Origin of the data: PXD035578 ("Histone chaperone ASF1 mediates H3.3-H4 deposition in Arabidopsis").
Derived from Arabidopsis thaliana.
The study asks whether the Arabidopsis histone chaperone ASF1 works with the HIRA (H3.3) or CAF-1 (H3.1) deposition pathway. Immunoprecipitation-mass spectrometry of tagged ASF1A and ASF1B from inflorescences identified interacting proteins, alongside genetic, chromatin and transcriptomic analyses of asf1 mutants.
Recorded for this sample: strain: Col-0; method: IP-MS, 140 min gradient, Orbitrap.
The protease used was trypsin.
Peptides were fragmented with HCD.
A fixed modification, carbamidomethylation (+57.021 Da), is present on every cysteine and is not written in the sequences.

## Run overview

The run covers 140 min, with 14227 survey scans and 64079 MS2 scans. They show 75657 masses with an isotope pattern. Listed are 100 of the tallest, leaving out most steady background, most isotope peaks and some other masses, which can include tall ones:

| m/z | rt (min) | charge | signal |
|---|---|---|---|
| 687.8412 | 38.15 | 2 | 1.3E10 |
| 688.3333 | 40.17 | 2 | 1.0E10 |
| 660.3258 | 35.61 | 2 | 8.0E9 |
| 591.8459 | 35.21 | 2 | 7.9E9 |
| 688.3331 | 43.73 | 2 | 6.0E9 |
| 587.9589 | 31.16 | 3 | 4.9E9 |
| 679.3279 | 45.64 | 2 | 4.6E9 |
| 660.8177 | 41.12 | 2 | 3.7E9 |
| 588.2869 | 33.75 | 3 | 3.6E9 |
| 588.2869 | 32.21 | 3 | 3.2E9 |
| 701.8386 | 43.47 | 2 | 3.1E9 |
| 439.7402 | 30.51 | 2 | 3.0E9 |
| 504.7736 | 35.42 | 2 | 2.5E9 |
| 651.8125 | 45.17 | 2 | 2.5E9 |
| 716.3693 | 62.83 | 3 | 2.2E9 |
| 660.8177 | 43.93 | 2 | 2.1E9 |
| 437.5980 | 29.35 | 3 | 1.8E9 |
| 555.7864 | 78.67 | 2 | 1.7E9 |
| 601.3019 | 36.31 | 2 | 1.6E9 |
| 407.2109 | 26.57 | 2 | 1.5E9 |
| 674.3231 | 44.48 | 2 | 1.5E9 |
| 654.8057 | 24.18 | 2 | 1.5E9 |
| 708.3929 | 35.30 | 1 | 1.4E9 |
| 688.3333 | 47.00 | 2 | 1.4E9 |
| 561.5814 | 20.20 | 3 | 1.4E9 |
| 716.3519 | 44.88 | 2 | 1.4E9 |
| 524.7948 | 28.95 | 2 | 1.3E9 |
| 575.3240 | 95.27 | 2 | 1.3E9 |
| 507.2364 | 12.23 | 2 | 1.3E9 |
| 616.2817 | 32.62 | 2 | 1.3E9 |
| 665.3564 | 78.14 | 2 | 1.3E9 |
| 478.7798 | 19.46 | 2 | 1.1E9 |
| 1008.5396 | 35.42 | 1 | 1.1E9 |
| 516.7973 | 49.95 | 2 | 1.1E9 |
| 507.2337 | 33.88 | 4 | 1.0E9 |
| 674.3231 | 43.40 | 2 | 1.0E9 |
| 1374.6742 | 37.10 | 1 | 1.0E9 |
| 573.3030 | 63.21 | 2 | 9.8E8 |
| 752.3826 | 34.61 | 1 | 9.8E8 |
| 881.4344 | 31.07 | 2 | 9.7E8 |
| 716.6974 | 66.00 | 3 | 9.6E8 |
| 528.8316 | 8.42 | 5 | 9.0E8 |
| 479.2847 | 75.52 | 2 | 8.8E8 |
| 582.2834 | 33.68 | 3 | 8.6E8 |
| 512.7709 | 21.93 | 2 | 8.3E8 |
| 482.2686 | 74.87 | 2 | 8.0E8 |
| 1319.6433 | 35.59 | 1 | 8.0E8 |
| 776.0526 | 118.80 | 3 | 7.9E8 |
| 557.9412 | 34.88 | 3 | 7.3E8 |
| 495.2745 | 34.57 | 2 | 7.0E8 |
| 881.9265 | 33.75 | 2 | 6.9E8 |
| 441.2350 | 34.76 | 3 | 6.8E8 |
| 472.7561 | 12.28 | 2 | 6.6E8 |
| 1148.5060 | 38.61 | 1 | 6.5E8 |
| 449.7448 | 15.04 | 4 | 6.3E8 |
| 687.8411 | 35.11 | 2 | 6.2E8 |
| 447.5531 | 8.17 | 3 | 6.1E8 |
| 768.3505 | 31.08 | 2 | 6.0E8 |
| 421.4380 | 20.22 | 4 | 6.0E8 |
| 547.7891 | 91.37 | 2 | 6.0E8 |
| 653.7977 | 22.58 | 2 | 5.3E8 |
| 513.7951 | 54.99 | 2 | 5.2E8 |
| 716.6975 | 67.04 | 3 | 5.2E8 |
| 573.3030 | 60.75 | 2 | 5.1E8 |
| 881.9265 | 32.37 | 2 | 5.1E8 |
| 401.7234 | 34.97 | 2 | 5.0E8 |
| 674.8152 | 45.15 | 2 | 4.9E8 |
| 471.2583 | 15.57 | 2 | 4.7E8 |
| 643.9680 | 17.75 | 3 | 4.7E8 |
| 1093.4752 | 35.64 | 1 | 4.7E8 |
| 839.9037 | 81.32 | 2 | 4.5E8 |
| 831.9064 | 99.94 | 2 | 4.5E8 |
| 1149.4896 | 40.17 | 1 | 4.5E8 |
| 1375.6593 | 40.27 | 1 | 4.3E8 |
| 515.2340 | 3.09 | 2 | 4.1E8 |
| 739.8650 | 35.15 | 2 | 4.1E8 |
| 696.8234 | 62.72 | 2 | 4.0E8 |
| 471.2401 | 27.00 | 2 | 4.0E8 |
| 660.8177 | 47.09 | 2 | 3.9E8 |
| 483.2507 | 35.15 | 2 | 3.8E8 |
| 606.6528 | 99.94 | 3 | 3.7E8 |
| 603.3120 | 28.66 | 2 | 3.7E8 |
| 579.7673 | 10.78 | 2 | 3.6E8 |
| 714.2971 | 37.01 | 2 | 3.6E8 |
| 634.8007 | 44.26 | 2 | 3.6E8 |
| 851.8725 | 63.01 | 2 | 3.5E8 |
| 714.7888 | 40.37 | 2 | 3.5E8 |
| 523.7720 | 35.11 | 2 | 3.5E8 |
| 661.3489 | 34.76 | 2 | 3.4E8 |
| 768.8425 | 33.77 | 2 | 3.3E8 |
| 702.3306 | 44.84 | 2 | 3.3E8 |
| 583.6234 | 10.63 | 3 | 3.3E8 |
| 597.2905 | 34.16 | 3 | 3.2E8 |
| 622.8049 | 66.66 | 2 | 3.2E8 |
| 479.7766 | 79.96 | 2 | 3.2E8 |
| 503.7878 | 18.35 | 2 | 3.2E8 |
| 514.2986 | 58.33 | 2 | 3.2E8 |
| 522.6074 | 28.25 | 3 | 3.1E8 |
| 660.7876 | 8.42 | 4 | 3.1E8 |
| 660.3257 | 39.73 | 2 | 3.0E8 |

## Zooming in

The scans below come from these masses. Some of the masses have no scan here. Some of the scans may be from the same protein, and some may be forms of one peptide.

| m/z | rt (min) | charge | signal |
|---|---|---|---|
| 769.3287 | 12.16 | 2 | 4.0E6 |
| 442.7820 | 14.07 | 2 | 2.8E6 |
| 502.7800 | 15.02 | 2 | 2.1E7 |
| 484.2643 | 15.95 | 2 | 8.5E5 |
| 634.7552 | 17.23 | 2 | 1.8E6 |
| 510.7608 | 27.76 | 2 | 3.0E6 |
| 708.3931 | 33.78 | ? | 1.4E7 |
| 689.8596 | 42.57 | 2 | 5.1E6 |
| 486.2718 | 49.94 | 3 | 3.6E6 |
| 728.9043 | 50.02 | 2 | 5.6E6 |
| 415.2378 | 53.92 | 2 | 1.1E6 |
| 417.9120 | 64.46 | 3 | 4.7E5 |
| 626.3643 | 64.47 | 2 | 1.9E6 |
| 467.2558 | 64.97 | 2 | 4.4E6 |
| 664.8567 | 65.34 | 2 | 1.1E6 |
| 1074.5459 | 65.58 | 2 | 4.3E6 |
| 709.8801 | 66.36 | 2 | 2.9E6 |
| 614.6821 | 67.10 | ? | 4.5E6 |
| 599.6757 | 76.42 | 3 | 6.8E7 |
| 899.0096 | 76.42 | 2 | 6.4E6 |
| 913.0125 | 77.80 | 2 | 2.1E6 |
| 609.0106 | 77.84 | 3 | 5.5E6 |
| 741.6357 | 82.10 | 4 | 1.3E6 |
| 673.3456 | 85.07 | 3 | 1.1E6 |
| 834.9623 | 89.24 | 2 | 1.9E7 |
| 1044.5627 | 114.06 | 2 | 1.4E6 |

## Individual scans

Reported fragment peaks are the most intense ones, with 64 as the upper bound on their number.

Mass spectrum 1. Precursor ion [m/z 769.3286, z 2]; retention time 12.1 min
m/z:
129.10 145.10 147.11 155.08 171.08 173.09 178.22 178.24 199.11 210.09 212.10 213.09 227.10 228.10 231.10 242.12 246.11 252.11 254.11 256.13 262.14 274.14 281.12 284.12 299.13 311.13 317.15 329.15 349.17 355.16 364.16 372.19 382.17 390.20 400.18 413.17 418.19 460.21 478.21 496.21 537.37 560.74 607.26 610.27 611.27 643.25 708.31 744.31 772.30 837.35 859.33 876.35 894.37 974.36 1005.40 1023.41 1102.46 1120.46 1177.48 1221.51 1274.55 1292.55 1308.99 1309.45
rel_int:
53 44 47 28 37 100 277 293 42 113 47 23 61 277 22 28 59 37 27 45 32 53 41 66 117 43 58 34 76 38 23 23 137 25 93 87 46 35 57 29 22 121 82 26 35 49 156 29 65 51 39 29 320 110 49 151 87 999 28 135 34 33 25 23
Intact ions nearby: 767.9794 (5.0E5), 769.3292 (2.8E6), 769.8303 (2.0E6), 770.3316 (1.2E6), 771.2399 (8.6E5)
Peptide: GSTATPEGETEESDK
Match probability: 99%
Also possible: n/a
Annotation: 129.10 (y1-H2O), 145.10 (internal TA-CO), 147.11 (y1), 155.08 (internal TA-H2O), 173.09 (internal TA), 199.11 (internal TP), 213.09 (internal ET-H2O), 227.10 (internal PE), 228.10 (b3-H2O), 231.10 (internal ET), 246.11 (b3), 256.13 (internal TAT-H2O), 262.14 (y2), 274.14 (internal TAT), 284.12 (internal PEG), 299.13 (b4-H2O), 317.15 (b4), 349.17 (y3), 400.18 (b5-H2O), 413.17 (internal PEGE), 418.19 (b5), 460.21 (y4-H2O), 478.21 (y4), 560.74 (y10(2+)), 607.26 (y5), 611.27 (y11(2+)), 643.25 (internal PEGETE), 708.31 (y6), 837.35 (y7), 876.35 (y8-H2O), 894.37 (y8), 1005.40 (y9-H2O), 1023.41 (y9), 1102.46 (y10-H2O), 1120.46 (y10), 1221.51 (y11), 1292.55 (y12)

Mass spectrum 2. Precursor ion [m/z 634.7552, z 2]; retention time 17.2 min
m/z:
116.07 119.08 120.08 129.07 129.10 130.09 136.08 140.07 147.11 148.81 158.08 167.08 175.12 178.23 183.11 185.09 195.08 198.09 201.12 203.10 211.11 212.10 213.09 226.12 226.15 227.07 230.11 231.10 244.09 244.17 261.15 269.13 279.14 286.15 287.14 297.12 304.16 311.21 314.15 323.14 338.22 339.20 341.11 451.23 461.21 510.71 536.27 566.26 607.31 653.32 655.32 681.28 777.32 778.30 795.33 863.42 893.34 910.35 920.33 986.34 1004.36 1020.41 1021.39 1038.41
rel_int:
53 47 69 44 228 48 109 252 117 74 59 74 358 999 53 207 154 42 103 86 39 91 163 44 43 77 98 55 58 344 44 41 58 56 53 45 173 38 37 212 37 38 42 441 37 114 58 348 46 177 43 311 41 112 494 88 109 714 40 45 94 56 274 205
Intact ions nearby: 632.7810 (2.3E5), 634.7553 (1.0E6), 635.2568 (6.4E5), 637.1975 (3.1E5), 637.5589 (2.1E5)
Peptide: ETQDNDDFER
Match probability: 99%
Also possible: n/a
Annotation: 120.08 (F immonium), 175.12 (y1), 203.10 (a2), 212.10 (internal TQ-H2O), 213.09 (b2-H2O), 230.11 (internal TQ), 231.10 (b2), 244.09 (internal QD), 286.15 (y2-H2O), 287.14 (y2-NH3), 304.16 (y2), 451.23 (y3), 510.71 (y8-H2O(2+)), 566.26 (y4), 681.28 (y5), 777.32 (y6-H2O), 778.30 (y6-NH3), 795.33 (y6), 893.34 (y7-NH3), 910.35 (y7), 1020.41 (y8-H2O), 1021.39 (y8-NH3), 1038.41 (y8)

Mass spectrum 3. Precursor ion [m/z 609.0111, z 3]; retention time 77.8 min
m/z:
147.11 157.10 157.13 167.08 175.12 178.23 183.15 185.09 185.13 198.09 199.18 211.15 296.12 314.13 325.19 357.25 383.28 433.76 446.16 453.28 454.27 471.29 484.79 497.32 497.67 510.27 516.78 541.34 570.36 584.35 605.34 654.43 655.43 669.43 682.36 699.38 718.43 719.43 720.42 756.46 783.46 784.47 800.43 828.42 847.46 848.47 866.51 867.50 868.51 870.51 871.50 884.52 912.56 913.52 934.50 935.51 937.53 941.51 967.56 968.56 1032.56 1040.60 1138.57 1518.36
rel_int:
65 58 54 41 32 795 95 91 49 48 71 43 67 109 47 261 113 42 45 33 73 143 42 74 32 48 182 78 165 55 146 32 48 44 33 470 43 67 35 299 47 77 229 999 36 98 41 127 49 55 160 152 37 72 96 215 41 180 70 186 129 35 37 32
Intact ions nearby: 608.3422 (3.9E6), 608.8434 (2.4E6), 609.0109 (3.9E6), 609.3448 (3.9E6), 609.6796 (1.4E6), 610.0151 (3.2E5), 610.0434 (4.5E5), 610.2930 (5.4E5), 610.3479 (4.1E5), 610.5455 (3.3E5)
Peptide: RIINSDEIQSVVNPIK
Match probability: 99%
Also possible: n/a
Annotation: 147.11 (y1), 183.15 (internal PI-CO), 211.15 (internal PI), 325.19 (internal NPI), 357.25 (y3), 383.28 (b3), 433.76 (y8-H2O(2+)), 453.28 (y4-H2O), 454.27 (y4-NH3), 471.29 (y4), 497.32 (b4), 570.36 (y5), 584.35 (b5), 669.43 (y6), 682.36 (b6-NH3), 699.38 (b6), 756.46 (y7), 800.43 (a7), 828.42 (b7), 866.51 (y8-H2O), 867.50 (y8-NH3), 884.52 (y8), 941.51 (b8)

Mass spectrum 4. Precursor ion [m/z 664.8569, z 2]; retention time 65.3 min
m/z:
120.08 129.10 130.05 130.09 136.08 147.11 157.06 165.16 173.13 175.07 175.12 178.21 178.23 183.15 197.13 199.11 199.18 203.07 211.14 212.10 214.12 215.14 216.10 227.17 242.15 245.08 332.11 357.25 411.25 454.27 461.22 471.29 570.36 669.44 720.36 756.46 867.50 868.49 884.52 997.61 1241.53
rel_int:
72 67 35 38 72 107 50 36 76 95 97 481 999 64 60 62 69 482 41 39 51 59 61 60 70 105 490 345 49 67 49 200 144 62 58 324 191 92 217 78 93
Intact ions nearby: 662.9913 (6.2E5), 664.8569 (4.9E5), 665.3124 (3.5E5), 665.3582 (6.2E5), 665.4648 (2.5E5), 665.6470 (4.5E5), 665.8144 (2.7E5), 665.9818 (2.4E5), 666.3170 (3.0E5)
Relative to scan 3, this peptide measures about 496.31 Da lighter. Shared peaks include scan 3's y1, y3, y4, y5, y7 and y8. Shifted by that mass: that scan's b6 to 203.07 (b2 here), b7 to 332.11 (b3 here).
Peptide: SDEIQSVVNPIK
Match probability: 99%
Also possible: n/a
Annotation: 129.10 (y1-H2O), 130.09 (y1-NH3), 147.11 (y1), 175.07 (a2), 183.15 (internal PI-CO), 203.07 (b2), 211.14 (internal PI), 212.10 (internal NP), 214.12 (internal VN), 216.10 (internal QS), 242.15 (internal IQ), 245.08 (internal DE), 332.11 (b3), 357.25 (y3), 454.27 (y4-NH3), 471.29 (y4), 570.36 (y5), 756.46 (y7), 867.50 (y8-NH3), 884.52 (y8), 997.61 (y9)

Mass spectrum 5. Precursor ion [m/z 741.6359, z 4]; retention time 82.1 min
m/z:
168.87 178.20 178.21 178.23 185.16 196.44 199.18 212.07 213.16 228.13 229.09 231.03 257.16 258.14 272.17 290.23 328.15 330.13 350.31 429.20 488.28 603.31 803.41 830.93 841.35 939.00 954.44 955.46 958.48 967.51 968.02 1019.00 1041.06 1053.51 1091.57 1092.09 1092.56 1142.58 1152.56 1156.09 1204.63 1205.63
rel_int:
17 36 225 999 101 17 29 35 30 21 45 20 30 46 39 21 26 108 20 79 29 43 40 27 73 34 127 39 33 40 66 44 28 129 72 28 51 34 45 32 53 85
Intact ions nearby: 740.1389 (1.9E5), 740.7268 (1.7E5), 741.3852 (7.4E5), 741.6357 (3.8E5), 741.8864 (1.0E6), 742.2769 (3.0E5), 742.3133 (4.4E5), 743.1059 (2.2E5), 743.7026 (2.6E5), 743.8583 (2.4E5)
Peptide: VLNNNPETFGPQHRPVIEFAVDNVQK picked at isotope +1
Match probability: 90%
Also possible: n/a
Annotation: 185.16 (a2), 213.16 (b2), 257.16 (y2-H2O), 258.14 (y2-NH3), 488.28 (y4), 603.31 (y5), 803.41 (y21(3+)), 939.00 (y16(2+)), 967.51 (y17(2+)), 968.02 (y17(2+)+i), 1041.06 (y18(2+)), 1091.57 (y19(2+)), 1156.09 (y20(2+)), 1204.63 (y21(2+))

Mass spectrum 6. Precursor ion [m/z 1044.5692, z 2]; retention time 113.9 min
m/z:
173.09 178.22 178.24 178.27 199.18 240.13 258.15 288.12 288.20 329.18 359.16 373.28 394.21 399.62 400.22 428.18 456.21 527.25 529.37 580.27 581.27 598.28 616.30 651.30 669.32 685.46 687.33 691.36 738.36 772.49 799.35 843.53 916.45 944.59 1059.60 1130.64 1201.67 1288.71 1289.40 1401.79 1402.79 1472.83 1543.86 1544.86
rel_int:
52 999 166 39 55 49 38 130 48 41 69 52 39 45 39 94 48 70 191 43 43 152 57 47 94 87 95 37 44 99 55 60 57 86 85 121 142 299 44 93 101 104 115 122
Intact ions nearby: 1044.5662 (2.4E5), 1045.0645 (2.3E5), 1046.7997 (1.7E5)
Peptide: TADASVAAISAADTASGVGVLLK
Match probability: 90%
Also possible: n/a
Annotation: 173.09 (b2), 240.13 (internal ASV-H2O), 258.15 (internal ASV), 288.12 (b3), 329.18 (internal ASVA), 359.16 (b4), 373.28 (y3), 428.18 (b5-H2O), 527.25 (b6-H2O), 529.37 (y5), 598.28 (b7-H2O), 616.30 (b7), 669.32 (b8-H2O), 685.46 (y7), 687.33 (b8), 772.49 (y8), 843.53 (y9), 944.59 (y10), 1059.60 (y11), 1130.64 (y12), 1201.67 (y13), 1288.71 (y14), 1401.79 (y15), 1402.79 (y15+i), 1472.83 (y16), 1543.86 (y17), 1544.86 (y17+i)

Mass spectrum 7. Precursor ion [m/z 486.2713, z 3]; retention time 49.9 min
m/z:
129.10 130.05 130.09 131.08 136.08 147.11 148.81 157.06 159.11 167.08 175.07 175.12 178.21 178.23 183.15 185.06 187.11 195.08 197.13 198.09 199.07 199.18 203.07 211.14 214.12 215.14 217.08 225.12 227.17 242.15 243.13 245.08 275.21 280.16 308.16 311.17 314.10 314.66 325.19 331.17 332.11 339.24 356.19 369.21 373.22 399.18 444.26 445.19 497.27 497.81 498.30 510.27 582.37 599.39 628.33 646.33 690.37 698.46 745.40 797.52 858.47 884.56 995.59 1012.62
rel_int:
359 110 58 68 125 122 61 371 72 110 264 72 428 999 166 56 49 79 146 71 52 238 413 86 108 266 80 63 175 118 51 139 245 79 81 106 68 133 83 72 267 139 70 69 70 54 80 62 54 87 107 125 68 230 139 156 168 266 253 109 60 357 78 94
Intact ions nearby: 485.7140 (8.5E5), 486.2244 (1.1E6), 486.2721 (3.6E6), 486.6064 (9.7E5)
Compared with scan 4, the neutral mass is about 128.09 Da heavier. Shared peaks include that scan's b2, b3 and y1. Shifted by that mass: that scan's y4 to 599.39 (y5 here), y5 to 698.46 (y6 here), y7 to 884.56 (y8 here), y8 to 1012.62 (y9 here).
Peptide: SDEIQSVVNPIKK
Match probability: 99%
Also possible: n/a
Annotation: 129.10 (y1-H2O), 130.09 (y1-NH3), 147.11 (y1), 175.07 (a2), 185.06 (b2-H2O), 203.07 (b2), 275.21 (y2), 311.17 (internal VNP), 314.10 (b3-H2O), 325.19 (internal NPI), 332.11 (b3), 339.24 (internal PIK), 445.19 (b4), 497.81 (y9-H2O(2+)), 498.30 (y9-NH3(2+)), 582.37 (y5-NH3), 599.39 (y5), 698.46 (y6), 797.52 (y7), 884.56 (y8), 995.59 (y9-NH3), 1012.62 (y9)

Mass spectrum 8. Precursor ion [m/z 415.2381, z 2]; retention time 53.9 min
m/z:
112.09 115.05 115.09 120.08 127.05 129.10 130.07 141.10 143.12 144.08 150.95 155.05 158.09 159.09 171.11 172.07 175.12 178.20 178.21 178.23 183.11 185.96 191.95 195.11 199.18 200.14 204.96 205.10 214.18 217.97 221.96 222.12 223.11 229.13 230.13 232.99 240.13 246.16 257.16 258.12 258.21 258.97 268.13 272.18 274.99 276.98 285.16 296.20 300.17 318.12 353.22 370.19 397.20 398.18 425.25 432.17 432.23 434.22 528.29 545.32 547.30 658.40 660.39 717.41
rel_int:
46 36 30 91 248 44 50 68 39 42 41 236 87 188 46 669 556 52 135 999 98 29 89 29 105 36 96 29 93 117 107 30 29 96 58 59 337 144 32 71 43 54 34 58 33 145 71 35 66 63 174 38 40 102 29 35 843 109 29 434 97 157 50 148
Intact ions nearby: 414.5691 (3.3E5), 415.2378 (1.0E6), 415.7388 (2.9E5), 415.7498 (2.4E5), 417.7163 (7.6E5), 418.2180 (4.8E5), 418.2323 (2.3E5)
Peptide: GNIIWAR
Match probability: 45%
Also possible: GNLIWAR - 45%
These differ only by I and L, which have the same mass.
Annotation (best match): 112.09 (R-NH3 immonium), 144.08 (a2), 155.05 (b2-NH3), 158.09 (y1-NH3), 159.09 (W immonium), 172.07 (b2), 175.12 (y1), 229.13 (y2-NH3), 230.13 (internal WA-CO), 246.16 (y2), 257.16 (a3), 258.12 (internal WA), 268.13 (b3-NH3), 272.18 (internal IW-CO), 285.16 (b3), 300.17 (internal IW), 432.23 (y3), 528.29 (y4-NH3), 545.32 (y4), 658.40 (y5)

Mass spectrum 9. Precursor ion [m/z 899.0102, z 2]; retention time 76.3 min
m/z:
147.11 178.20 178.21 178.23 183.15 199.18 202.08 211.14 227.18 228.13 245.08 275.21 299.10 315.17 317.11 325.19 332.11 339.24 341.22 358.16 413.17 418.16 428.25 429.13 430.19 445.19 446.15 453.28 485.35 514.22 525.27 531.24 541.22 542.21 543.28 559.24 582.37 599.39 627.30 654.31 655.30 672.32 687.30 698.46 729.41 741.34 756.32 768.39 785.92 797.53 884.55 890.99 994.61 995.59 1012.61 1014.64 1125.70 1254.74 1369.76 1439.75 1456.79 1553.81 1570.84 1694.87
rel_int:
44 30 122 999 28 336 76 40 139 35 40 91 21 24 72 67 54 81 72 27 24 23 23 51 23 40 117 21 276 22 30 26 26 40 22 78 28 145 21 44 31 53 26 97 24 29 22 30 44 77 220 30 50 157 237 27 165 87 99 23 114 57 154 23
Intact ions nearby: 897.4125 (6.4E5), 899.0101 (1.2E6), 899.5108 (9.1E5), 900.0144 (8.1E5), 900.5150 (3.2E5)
Relative to scan 7, the neutral mass is about 340.21 Da heavier. Shared peaks include that scan's y1, y2, y5, y6, y7, y8 and y9. Moved by the same mass: scan 7's b2 to 543.28 (b5 here), b3 to 672.32 (b6 here).
Peptide: IINSDEIQSVVNPIKK
Match probability: 99%
Also possible: n/a
Annotation: 147.11 (y1), 183.15 (internal PI-CO), 199.18 (a2), 202.08 (internal NS), 211.14 (internal PI), 227.18 (b2), 228.13 (internal IN), 245.08 (internal DE), 275.21 (y2), 299.10 (internal NSD-H2O), 315.17 (internal INS), 317.11 (internal NSD), 325.19 (internal NPI), 332.11 (internal SDE), 339.24 (internal PIK), 341.22 (b3), 358.16 (internal DEI), 428.25 (b4), 430.19 (internal INSD), 445.19 (internal SDEI), 446.15 (internal NSDE), 453.28 (internal NPIK), 485.35 (y4), 525.27 (b5-H2O), 543.28 (b5), 582.37 (y5-NH3), 599.39 (y5), 654.31 (b6-H2O), 655.30 (b6-NH3), 672.32 (b6), 698.46 (y6), 785.92 (y14(2+)), 797.53 (y7), 884.55 (y8), 994.61 (y9-H2O), 995.59 (y9-NH3), 1012.61 (y9), 1125.70 (y10), 1254.74 (y11), 1369.76 (y12), 1456.79 (y13), 1553.81 (y14-NH3), 1570.84 (y14)

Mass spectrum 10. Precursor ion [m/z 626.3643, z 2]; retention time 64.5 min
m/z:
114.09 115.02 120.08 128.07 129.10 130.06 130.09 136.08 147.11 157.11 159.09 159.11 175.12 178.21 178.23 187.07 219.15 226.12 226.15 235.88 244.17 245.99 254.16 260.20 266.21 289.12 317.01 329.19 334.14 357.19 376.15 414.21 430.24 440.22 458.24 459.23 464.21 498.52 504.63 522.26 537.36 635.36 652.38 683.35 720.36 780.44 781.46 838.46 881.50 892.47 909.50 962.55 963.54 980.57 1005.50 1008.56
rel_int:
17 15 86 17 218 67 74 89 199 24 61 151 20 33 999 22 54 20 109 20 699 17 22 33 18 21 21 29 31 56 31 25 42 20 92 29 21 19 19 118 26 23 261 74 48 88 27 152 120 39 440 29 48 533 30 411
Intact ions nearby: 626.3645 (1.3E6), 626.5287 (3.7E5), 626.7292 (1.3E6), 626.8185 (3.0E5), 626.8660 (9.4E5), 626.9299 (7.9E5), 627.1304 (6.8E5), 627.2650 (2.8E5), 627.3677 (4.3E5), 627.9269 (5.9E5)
Peptide: RPIAVDWAVPK
Match probability: 99%
Also possible: n/a
Annotation: 129.10 (y1-H2O), 130.09 (y1-NH3), 147.11 (y1), 159.09 (W immonium), 226.15 (y2-H2O), 244.17 (y2), 254.16 (b2), 357.19 (internal WAV), 537.36 (b5), 635.36 (b6-NH3), 652.38 (b6), 838.46 (b7), 881.50 (a8), 892.47 (b8-NH3), 909.50 (b8), 980.57 (a9), 1008.56 (b9)

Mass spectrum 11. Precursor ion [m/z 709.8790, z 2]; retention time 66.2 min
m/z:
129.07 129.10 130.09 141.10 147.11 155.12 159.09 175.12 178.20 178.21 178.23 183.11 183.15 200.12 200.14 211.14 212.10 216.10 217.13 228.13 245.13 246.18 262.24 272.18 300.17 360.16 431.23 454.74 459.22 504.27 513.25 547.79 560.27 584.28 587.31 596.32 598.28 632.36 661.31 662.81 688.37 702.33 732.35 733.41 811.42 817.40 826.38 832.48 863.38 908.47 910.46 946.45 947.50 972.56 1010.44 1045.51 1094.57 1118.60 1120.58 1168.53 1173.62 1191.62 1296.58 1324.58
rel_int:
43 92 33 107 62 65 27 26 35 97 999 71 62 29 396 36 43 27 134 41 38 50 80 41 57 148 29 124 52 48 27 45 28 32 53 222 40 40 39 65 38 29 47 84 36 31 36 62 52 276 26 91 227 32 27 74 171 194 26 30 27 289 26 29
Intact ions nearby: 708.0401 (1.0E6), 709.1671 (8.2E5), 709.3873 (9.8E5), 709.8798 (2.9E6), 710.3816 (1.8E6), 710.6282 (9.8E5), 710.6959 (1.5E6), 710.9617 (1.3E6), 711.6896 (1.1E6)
Peptide: NLPFDVTKEEVK
Match probability: 99%
Also possible: n/a
Annotation: 129.10 (y1-H2O), 130.09 (y1-NH3), 147.11 (y1), 200.14 (a2), 228.13 (b2), 246.18 (y2), 360.16 (internal PFD), 459.22 (internal PFDV), 504.27 (y4), 547.79 (y9(2+)), 560.27 (internal PFDVT), 587.31 (y10-H2O(2+)), 596.32 (y10(2+)), 632.36 (y5), 733.41 (y6), 832.48 (y7), 947.50 (y8), 1094.57 (y9), 1173.62 (y10-H2O), 1191.62 (y10)
Probably co-isolated: ECPNATCGAGTFMASHFDR, 3+, precursor 710.29. Ions: 175.12 (y1), 661.31 (y5), 863.38 (y7), 1010.44 (y8), 1296.58 (y12)

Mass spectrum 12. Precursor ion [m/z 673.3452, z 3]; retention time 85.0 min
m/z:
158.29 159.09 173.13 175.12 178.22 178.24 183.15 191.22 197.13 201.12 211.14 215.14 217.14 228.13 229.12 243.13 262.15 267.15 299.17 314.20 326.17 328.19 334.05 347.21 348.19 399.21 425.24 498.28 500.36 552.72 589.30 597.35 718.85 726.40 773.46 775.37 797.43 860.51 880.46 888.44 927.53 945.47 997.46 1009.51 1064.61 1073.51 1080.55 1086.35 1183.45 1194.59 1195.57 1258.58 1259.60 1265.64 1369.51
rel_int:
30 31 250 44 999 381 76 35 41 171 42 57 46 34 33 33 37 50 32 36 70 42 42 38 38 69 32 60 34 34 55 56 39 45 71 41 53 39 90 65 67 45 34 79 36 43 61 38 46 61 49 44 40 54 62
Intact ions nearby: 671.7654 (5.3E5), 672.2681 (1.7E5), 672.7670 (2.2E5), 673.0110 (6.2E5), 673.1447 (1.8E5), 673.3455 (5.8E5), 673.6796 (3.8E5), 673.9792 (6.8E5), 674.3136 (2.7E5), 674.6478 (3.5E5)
Peptide: TVIFGGLANAEM[+15.9949]AEVVHSR picked at isotope +1
Match probability: 99%
Also possible: n/a
Annotation: 173.13 (a2), 175.12 (y1), 201.12 (b2), 228.13 (internal GGL), 262.15 (y2), 314.20 (b3), 328.19 (internal EVV), 399.21 (y3), 498.28 (y4), 597.35 (y5), 726.40 (y6), 797.43 (y7), 880.46 (y8-CH4SO), 1009.51 (y9-CH4SO), 1073.51 (y9), 1080.55 (y10-CH4SO), 1194.59 (y11-CH4SO), 1258.58 (y11)

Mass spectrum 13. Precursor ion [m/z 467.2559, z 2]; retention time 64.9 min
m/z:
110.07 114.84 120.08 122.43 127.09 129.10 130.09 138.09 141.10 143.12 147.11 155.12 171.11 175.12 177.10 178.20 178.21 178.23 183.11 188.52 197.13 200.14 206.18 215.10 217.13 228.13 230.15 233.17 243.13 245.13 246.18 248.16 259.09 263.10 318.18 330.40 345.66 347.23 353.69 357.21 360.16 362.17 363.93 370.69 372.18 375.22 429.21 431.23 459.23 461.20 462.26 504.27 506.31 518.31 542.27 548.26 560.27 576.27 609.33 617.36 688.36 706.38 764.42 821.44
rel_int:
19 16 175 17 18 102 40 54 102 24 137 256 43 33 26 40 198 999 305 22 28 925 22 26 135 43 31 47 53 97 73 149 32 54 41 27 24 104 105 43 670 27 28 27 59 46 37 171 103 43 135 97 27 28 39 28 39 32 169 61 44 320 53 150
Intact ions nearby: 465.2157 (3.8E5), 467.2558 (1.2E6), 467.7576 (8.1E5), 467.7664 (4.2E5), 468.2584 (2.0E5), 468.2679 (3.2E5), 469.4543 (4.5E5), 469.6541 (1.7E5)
Compared with scan 11, the neutral mass is about 485.25 Da lighter. The peaks in common include scan 11's b2 and y1. Moved by the same mass: scan 11's y6 to 248.16 (y2 here), y7 to 347.23 (y3 here), y8 to 462.26 (y4 here), y9 to 609.33 (y5 here), y10 to 706.38 (y6 here).
Peptide: NLPFDVTK
Match probability: 99%
Also possible: n/a
Annotation: 120.08 (F immonium), 129.10 (y1-H2O), 130.09 (y1-NH3), 147.11 (y1), 200.14 (a2), 228.13 (b2), 230.15 (y2-H2O), 248.16 (y2), 347.23 (y3), 353.69 (y6(2+)), 360.16 (internal PFD), 459.23 (internal PFDV), 462.26 (y4), 560.27 (internal PFDVT), 609.33 (y5), 688.36 (y6-H2O), 706.38 (y6)

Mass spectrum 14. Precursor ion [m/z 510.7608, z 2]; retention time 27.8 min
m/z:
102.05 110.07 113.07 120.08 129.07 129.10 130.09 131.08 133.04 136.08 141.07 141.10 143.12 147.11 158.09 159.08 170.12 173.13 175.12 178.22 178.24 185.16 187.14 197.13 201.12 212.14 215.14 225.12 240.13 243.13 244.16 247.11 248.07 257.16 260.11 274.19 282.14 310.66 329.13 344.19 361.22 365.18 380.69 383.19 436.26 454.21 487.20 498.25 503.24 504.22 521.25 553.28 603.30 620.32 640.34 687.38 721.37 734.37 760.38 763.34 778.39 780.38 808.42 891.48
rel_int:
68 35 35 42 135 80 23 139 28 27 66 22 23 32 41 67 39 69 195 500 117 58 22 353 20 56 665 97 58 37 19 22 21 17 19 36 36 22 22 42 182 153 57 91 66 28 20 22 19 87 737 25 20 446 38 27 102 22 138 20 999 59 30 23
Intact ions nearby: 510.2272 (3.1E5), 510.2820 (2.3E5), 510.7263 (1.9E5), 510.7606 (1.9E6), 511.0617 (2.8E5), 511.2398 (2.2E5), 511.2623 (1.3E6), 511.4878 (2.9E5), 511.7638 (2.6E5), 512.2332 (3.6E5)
Peptide: EIGTVCSVR
Match probability: 99%
Also possible: n/a
Annotation: 102.05 (a1), 131.08 (internal GT-CO), 133.04 (C(cam) immonium), 141.07 (internal GT-H2O), 158.09 (y1-NH3), 159.08 (internal GT), 173.13 (internal TV-CO), 175.12 (y1), 201.12 (internal TV), 215.14 (a2), 225.12 (b2-H2O), 243.13 (b2), 248.07 (internal CS), 257.16 (y2-NH3), 260.11 (internal VC), 274.19 (y2), 282.14 (b3-H2O), 310.66 (y5(2+)), 344.19 (y3-NH3), 361.22 (y3), 380.69 (y7-H2O(2+)), 383.19 (b4-H2O), 503.24 (y4-H2O), 504.22 (y4-NH3), 521.25 (y4), 603.30 (y5-NH3), 620.32 (y5), 721.37 (y6), 760.38 (y7-H2O), 778.39 (y7), 891.48 (y8)

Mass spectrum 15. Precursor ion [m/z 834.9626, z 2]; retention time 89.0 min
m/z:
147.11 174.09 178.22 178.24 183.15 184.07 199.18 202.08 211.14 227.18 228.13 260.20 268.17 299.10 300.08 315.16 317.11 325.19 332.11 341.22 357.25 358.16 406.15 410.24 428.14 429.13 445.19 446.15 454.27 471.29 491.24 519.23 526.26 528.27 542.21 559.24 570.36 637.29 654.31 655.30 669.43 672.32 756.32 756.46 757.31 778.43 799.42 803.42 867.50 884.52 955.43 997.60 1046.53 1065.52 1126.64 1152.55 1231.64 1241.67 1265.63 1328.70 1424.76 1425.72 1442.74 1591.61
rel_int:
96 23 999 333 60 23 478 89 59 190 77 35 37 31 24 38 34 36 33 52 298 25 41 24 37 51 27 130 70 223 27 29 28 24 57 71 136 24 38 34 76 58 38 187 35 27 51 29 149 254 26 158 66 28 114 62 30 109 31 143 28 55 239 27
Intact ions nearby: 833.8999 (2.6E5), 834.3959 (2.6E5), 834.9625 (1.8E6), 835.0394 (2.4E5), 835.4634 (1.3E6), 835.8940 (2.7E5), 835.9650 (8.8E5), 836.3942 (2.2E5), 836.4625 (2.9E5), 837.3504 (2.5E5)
Relative to scan 9, this peptide measures about 128.10 Da lighter. Recurring here: scan 9's b2, b3, b6 and y1. Shifted by that mass: that scan's y4 to 357.25 (y3 here), y5 to 471.29 (y4 here), y6 to 570.36 (y5 here), y7 to 669.43 (y6 here), y8 to 756.46 (y7 here).
Peptide: IINSDEIQSVVNPIK
Match probability: 99%
Also possible: n/a
Annotation: 147.11 (y1), 174.09 (internal NS-CO), 183.15 (internal PI-CO), 184.07 (internal NS-H2O), 199.18 (a2), 202.08 (internal NS), 211.14 (internal PI), 227.18 (b2), 228.13 (internal IN), 260.20 (y2), 299.10 (internal NSD-H2O), 315.16 (internal INS), 317.11 (internal NSD), 325.19 (internal NPI), 332.11 (internal SDE), 341.22 (b3), 357.25 (y3), 358.16 (internal DEI), 410.24 (b4-H2O), 445.19 (internal SDEI), 446.15 (internal NSDE), 454.27 (y4-NH3), 471.29 (y4), 526.26 (b5-NH3), 570.36 (y5), 654.31 (b6-H2O), 669.43 (y6), 672.32 (b6), 756.46 (y7), 778.43 (y14(2+)), 867.50 (y8-NH3), 884.52 (y8), 997.60 (y9), 1126.64 (y10), 1241.67 (y11), 1328.70 (y12), 1424.76 (y13-H2O), 1425.72 (y13-NH3), 1442.74 (y13)

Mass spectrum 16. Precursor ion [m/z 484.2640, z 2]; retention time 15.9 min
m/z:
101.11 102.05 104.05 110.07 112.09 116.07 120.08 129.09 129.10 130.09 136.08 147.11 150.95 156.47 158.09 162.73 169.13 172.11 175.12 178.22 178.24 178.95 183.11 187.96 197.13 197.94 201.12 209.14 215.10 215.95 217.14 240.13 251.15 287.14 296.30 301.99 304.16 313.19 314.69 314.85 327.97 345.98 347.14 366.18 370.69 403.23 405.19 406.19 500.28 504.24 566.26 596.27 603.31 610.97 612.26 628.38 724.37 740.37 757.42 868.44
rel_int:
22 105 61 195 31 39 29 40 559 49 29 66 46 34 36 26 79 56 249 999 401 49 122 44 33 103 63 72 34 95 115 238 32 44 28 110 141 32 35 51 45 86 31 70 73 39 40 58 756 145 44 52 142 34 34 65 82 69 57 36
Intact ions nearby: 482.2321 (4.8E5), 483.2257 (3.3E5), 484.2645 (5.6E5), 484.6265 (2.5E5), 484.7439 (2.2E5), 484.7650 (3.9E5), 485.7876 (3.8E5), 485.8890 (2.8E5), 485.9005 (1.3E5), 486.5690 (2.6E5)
Peptide: [-17.0265]-QVEKPVER
Match probability: 99%
Also possible: n/a
Annotation: 101.11 (K immonium), 102.05 (E immonium), 112.09 (R-NH3 immonium), 158.09 (y1-NH3), 175.12 (y1), 183.11 (a2), 287.14 (y2-NH3), 304.16 (y2), 314.69 (y5(2+)), 403.23 (y3), 500.28 (y4), 628.38 (y5), 757.42 (y6)

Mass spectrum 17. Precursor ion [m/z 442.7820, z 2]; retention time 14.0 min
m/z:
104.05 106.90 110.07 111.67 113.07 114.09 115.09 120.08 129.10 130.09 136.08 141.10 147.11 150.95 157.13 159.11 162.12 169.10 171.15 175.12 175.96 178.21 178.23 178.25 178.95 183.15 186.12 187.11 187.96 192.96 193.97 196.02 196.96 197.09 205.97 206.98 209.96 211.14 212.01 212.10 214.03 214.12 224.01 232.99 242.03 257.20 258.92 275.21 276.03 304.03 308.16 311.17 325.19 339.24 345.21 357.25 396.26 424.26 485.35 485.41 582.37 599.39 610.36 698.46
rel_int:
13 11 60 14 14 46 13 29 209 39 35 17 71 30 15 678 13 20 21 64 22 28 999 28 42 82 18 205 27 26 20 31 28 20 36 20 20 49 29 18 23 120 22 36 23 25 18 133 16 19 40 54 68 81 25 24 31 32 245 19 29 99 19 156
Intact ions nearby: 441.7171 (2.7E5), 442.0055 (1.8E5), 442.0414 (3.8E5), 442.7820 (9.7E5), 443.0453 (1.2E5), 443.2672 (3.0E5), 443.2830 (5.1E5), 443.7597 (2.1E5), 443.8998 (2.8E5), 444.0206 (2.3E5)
Against scan 7, this peptide measures about 572.24 Da lighter. Shared peaks include that scan's y1, y2, y5 and y6.
Peptide: SVVNPIKK
Match probability: 98%
Also possible: n/a
Annotation: 129.10 (y1-H2O), 130.09 (y1-NH3), 147.11 (y1), 159.11 (a2), 169.10 (b2-H2O), 187.11 (b2), 257.20 (y2-H2O), 275.21 (y2), 311.17 (internal VNP), 325.19 (internal NPI), 339.24 (internal PIK), 424.26 (internal VNPI), 485.35 (y4), 582.37 (y5-NH3), 599.39 (y5), 610.36 (b6), 698.46 (y6)

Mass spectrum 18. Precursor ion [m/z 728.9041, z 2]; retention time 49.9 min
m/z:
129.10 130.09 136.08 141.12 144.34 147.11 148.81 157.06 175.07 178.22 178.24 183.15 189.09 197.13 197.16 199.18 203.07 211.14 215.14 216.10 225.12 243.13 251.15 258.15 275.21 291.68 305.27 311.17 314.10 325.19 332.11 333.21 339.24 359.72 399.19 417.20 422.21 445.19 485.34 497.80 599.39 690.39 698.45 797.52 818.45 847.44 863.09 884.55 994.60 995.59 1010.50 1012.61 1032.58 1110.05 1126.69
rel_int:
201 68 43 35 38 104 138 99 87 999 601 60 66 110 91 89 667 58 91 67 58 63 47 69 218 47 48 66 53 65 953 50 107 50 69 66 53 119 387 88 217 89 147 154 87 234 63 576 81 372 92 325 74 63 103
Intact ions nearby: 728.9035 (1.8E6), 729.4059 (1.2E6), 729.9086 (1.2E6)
The same neutral mass as scan 7, at another charge and at about the same time. Recurring here: scan 7's b4, y1, y2, y5, y6, y7, y8 and y9.
Peptide: SDEIQSVVNPIKK
Match probability: 99%
Also possible: n/a
Annotation: 129.10 (y1-H2O), 130.09 (y1-NH3), 147.11 (y1), 175.07 (a2), 183.15 (internal PI-CO), 203.07 (b2), 211.14 (internal PI), 215.14 (internal EI-CO), 216.10 (internal QS), 225.12 (internal EI-H2O), 243.13 (internal EI), 275.21 (y2), 311.17 (internal VNP), 314.10 (b3-H2O), 325.19 (internal NPI), 332.11 (b3), 339.24 (internal PIK), 417.20 (a4), 445.19 (b4), 485.34 (y4), 497.80 (y9-H2O(2+)), 599.39 (y5), 698.45 (y6), 797.52 (y7), 884.55 (y8), 994.60 (y9-H2O), 995.59 (y9-NH3), 1012.61 (y9)

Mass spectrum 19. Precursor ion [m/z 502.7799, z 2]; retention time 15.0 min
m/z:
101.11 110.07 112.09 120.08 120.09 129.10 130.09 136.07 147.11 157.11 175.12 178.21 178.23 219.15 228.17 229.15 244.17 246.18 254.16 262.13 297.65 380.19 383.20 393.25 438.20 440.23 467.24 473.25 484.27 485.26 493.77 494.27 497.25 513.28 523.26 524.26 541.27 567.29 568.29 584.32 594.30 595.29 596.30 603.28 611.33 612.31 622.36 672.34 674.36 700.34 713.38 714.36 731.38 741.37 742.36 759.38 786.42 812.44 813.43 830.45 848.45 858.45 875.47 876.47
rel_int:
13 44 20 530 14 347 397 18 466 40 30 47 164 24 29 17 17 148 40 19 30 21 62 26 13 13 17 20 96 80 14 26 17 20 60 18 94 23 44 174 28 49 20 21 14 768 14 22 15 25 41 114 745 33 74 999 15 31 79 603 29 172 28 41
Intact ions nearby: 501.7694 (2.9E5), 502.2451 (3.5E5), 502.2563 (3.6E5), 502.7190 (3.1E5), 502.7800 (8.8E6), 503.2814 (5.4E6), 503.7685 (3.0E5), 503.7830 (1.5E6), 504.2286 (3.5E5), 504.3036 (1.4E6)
Peptide: RPEGTAFVK
Match probability: 99%
Also possible: n/a
Annotation: 101.11 (K immonium), 112.09 (R-NH3 immonium), 120.08 (F immonium), 129.10 (y1-H2O), 130.09 (y1-NH3), 147.11 (y1), 228.17 (y2-H2O), 229.15 (y2-NH3), 246.18 (y2), 254.16 (b2), 262.13 (b5-H2O(2+)), 297.65 (b6-H2O(2+)), 380.19 (b7(2+)), 383.20 (b3), 393.25 (y3), 440.23 (b4), 493.77 (p-H2O(2+)), 494.27 (p-NH3(2+)), 513.28 (a5), 523.26 (b5-H2O), 541.27 (b5), 584.32 (a6), 594.30 (b6-H2O), 595.29 (b6-NH3), 603.28 (internal PEGTAF), 612.31 (b6), 622.36 (y6), 731.38 (a7), 741.37 (b7-H2O), 742.36 (b7-NH3), 759.38 (b7), 830.45 (y8-H2O), 848.45 (y8), 858.45 (b8)

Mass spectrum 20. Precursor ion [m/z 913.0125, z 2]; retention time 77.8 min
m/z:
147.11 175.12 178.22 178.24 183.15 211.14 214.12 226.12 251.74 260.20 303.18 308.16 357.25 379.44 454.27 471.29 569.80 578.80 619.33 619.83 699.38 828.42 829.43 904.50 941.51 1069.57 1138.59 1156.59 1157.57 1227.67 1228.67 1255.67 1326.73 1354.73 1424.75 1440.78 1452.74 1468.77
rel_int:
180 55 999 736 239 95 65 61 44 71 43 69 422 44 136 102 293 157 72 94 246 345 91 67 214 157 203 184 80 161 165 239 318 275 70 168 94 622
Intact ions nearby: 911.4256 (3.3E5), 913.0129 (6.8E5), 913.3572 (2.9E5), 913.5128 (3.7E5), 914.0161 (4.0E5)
The same neutral mass as scan 3, at another charge and at about the same time. Recurring here: scan 3's b6, b7, b8, y1, y3 and y4.
Peptide: RIINSDEIQSVVNPIK
Match probability: 99%
Also possible: n/a
Annotation: 147.11 (y1), 183.15 (internal PI-CO), 211.14 (internal PI), 214.12 (internal VN), 260.20 (y2), 357.25 (y3), 454.27 (y4-NH3), 471.29 (y4), 569.80 (b10-H2O(2+)), 578.80 (b10(2+)), 619.33 (b11-H2O(2+)), 619.83 (b11-NH3(2+)), 699.38 (b6), 828.42 (b7), 904.50 (p-NH3(2+)), 941.51 (b8), 1069.57 (b9), 1138.59 (b10-H2O), 1156.59 (b10), 1227.67 (a11), 1228.67 (a11+i), 1255.67 (b11), 1326.73 (a12), 1354.73 (b12), 1424.75 (y13-H2O), 1440.78 (a13), 1468.77 (b13)

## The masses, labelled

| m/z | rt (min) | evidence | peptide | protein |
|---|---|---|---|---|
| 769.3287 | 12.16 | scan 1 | GSTATPEGETEESDK | hypothetical protein (A0A7G2E7Z7) |
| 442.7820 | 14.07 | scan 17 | SVVNPIKK | RPL4A |
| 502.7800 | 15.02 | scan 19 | RPEGTAFVK | hypothetical protein (A0A7G2E7Z7) |
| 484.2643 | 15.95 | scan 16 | [-17.0265]-QVEKPVER | hypothetical protein (A0A7G2E7Z7) |
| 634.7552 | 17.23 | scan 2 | ETQDNDDFER | hypothetical protein (A0A7G2E7Z7) |
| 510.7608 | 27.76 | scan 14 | EIGTVCSVR | hypothetical protein (A0A7G2E7Z7) |
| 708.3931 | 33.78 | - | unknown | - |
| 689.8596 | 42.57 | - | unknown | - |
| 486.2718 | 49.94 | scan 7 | SDEIQSVVNPIKK | RPL4A |
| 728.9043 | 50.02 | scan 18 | SDEIQSVVNPIKK | RPL4A |
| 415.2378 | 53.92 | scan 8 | GNIIWAR (I or L uncertain) | hypothetical protein (A0A7G2E7Z7) |
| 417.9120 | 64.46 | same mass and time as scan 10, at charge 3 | RPIAVDWAVPK | hypothetical protein (A0A7G2E7Z7) |
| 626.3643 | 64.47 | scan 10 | RPIAVDWAVPK | hypothetical protein (A0A7G2E7Z7) |
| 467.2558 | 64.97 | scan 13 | NLPFDVTK | hypothetical protein (A0A7G2E7Z7) |
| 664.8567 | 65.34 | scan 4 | SDEIQSVVNPIK | RPL4A |
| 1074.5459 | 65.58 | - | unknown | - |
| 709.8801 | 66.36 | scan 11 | NLPFDVTKEEVK | hypothetical protein (A0A7G2E7Z7) |
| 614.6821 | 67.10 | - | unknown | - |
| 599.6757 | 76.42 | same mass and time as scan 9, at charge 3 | IINSDEIQSVVNPIKK | RPL4A |
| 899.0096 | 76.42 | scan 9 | IINSDEIQSVVNPIKK | RPL4A |
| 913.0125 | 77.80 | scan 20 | RIINSDEIQSVVNPIK | RPL4A |
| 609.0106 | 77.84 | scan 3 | RIINSDEIQSVVNPIK | RPL4A |
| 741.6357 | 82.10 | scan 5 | VLNNNPETFGPQHRPVIEFAVDNVQK picked at isotope +1 | hypothetical protein (A0A7G2E7Z7) |
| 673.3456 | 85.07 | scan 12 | TVIFGGLANAEM[+15.9949]AEVVHSR picked at isotope +1 | hypothetical protein (A0A7G2E7Z7) |
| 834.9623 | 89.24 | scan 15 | IINSDEIQSVVNPIK | RPL4A |
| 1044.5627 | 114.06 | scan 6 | TADASVAAISAADTASGVGVLLK | hypothetical protein (A0A7G2E7Z7) |

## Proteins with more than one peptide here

- Scans 1, 2, 5, 6, 8, 10, 11, 12, 13, 14, 16 and 19: 12 peptides of hypothetical protein (AT9943_LOCUS7311, A0A7G2E7Z7). These scans cover residues 1153-1160, 1230-1248, 1251-1259, 1306-1312, 1393-1403, 1498-1512, 1545-1554, 1560-1571, 1593-1601, 1604-1626 and 1781-1806 of its 2347 residues.
- Scans 3, 4, 7, 9, 15, 17, 18 and 20: 6 peptides of Large ribosomal subunit protein uL4z (RPL4A, Q9SF40). These scans cover residues 297-313 of its 406 residues.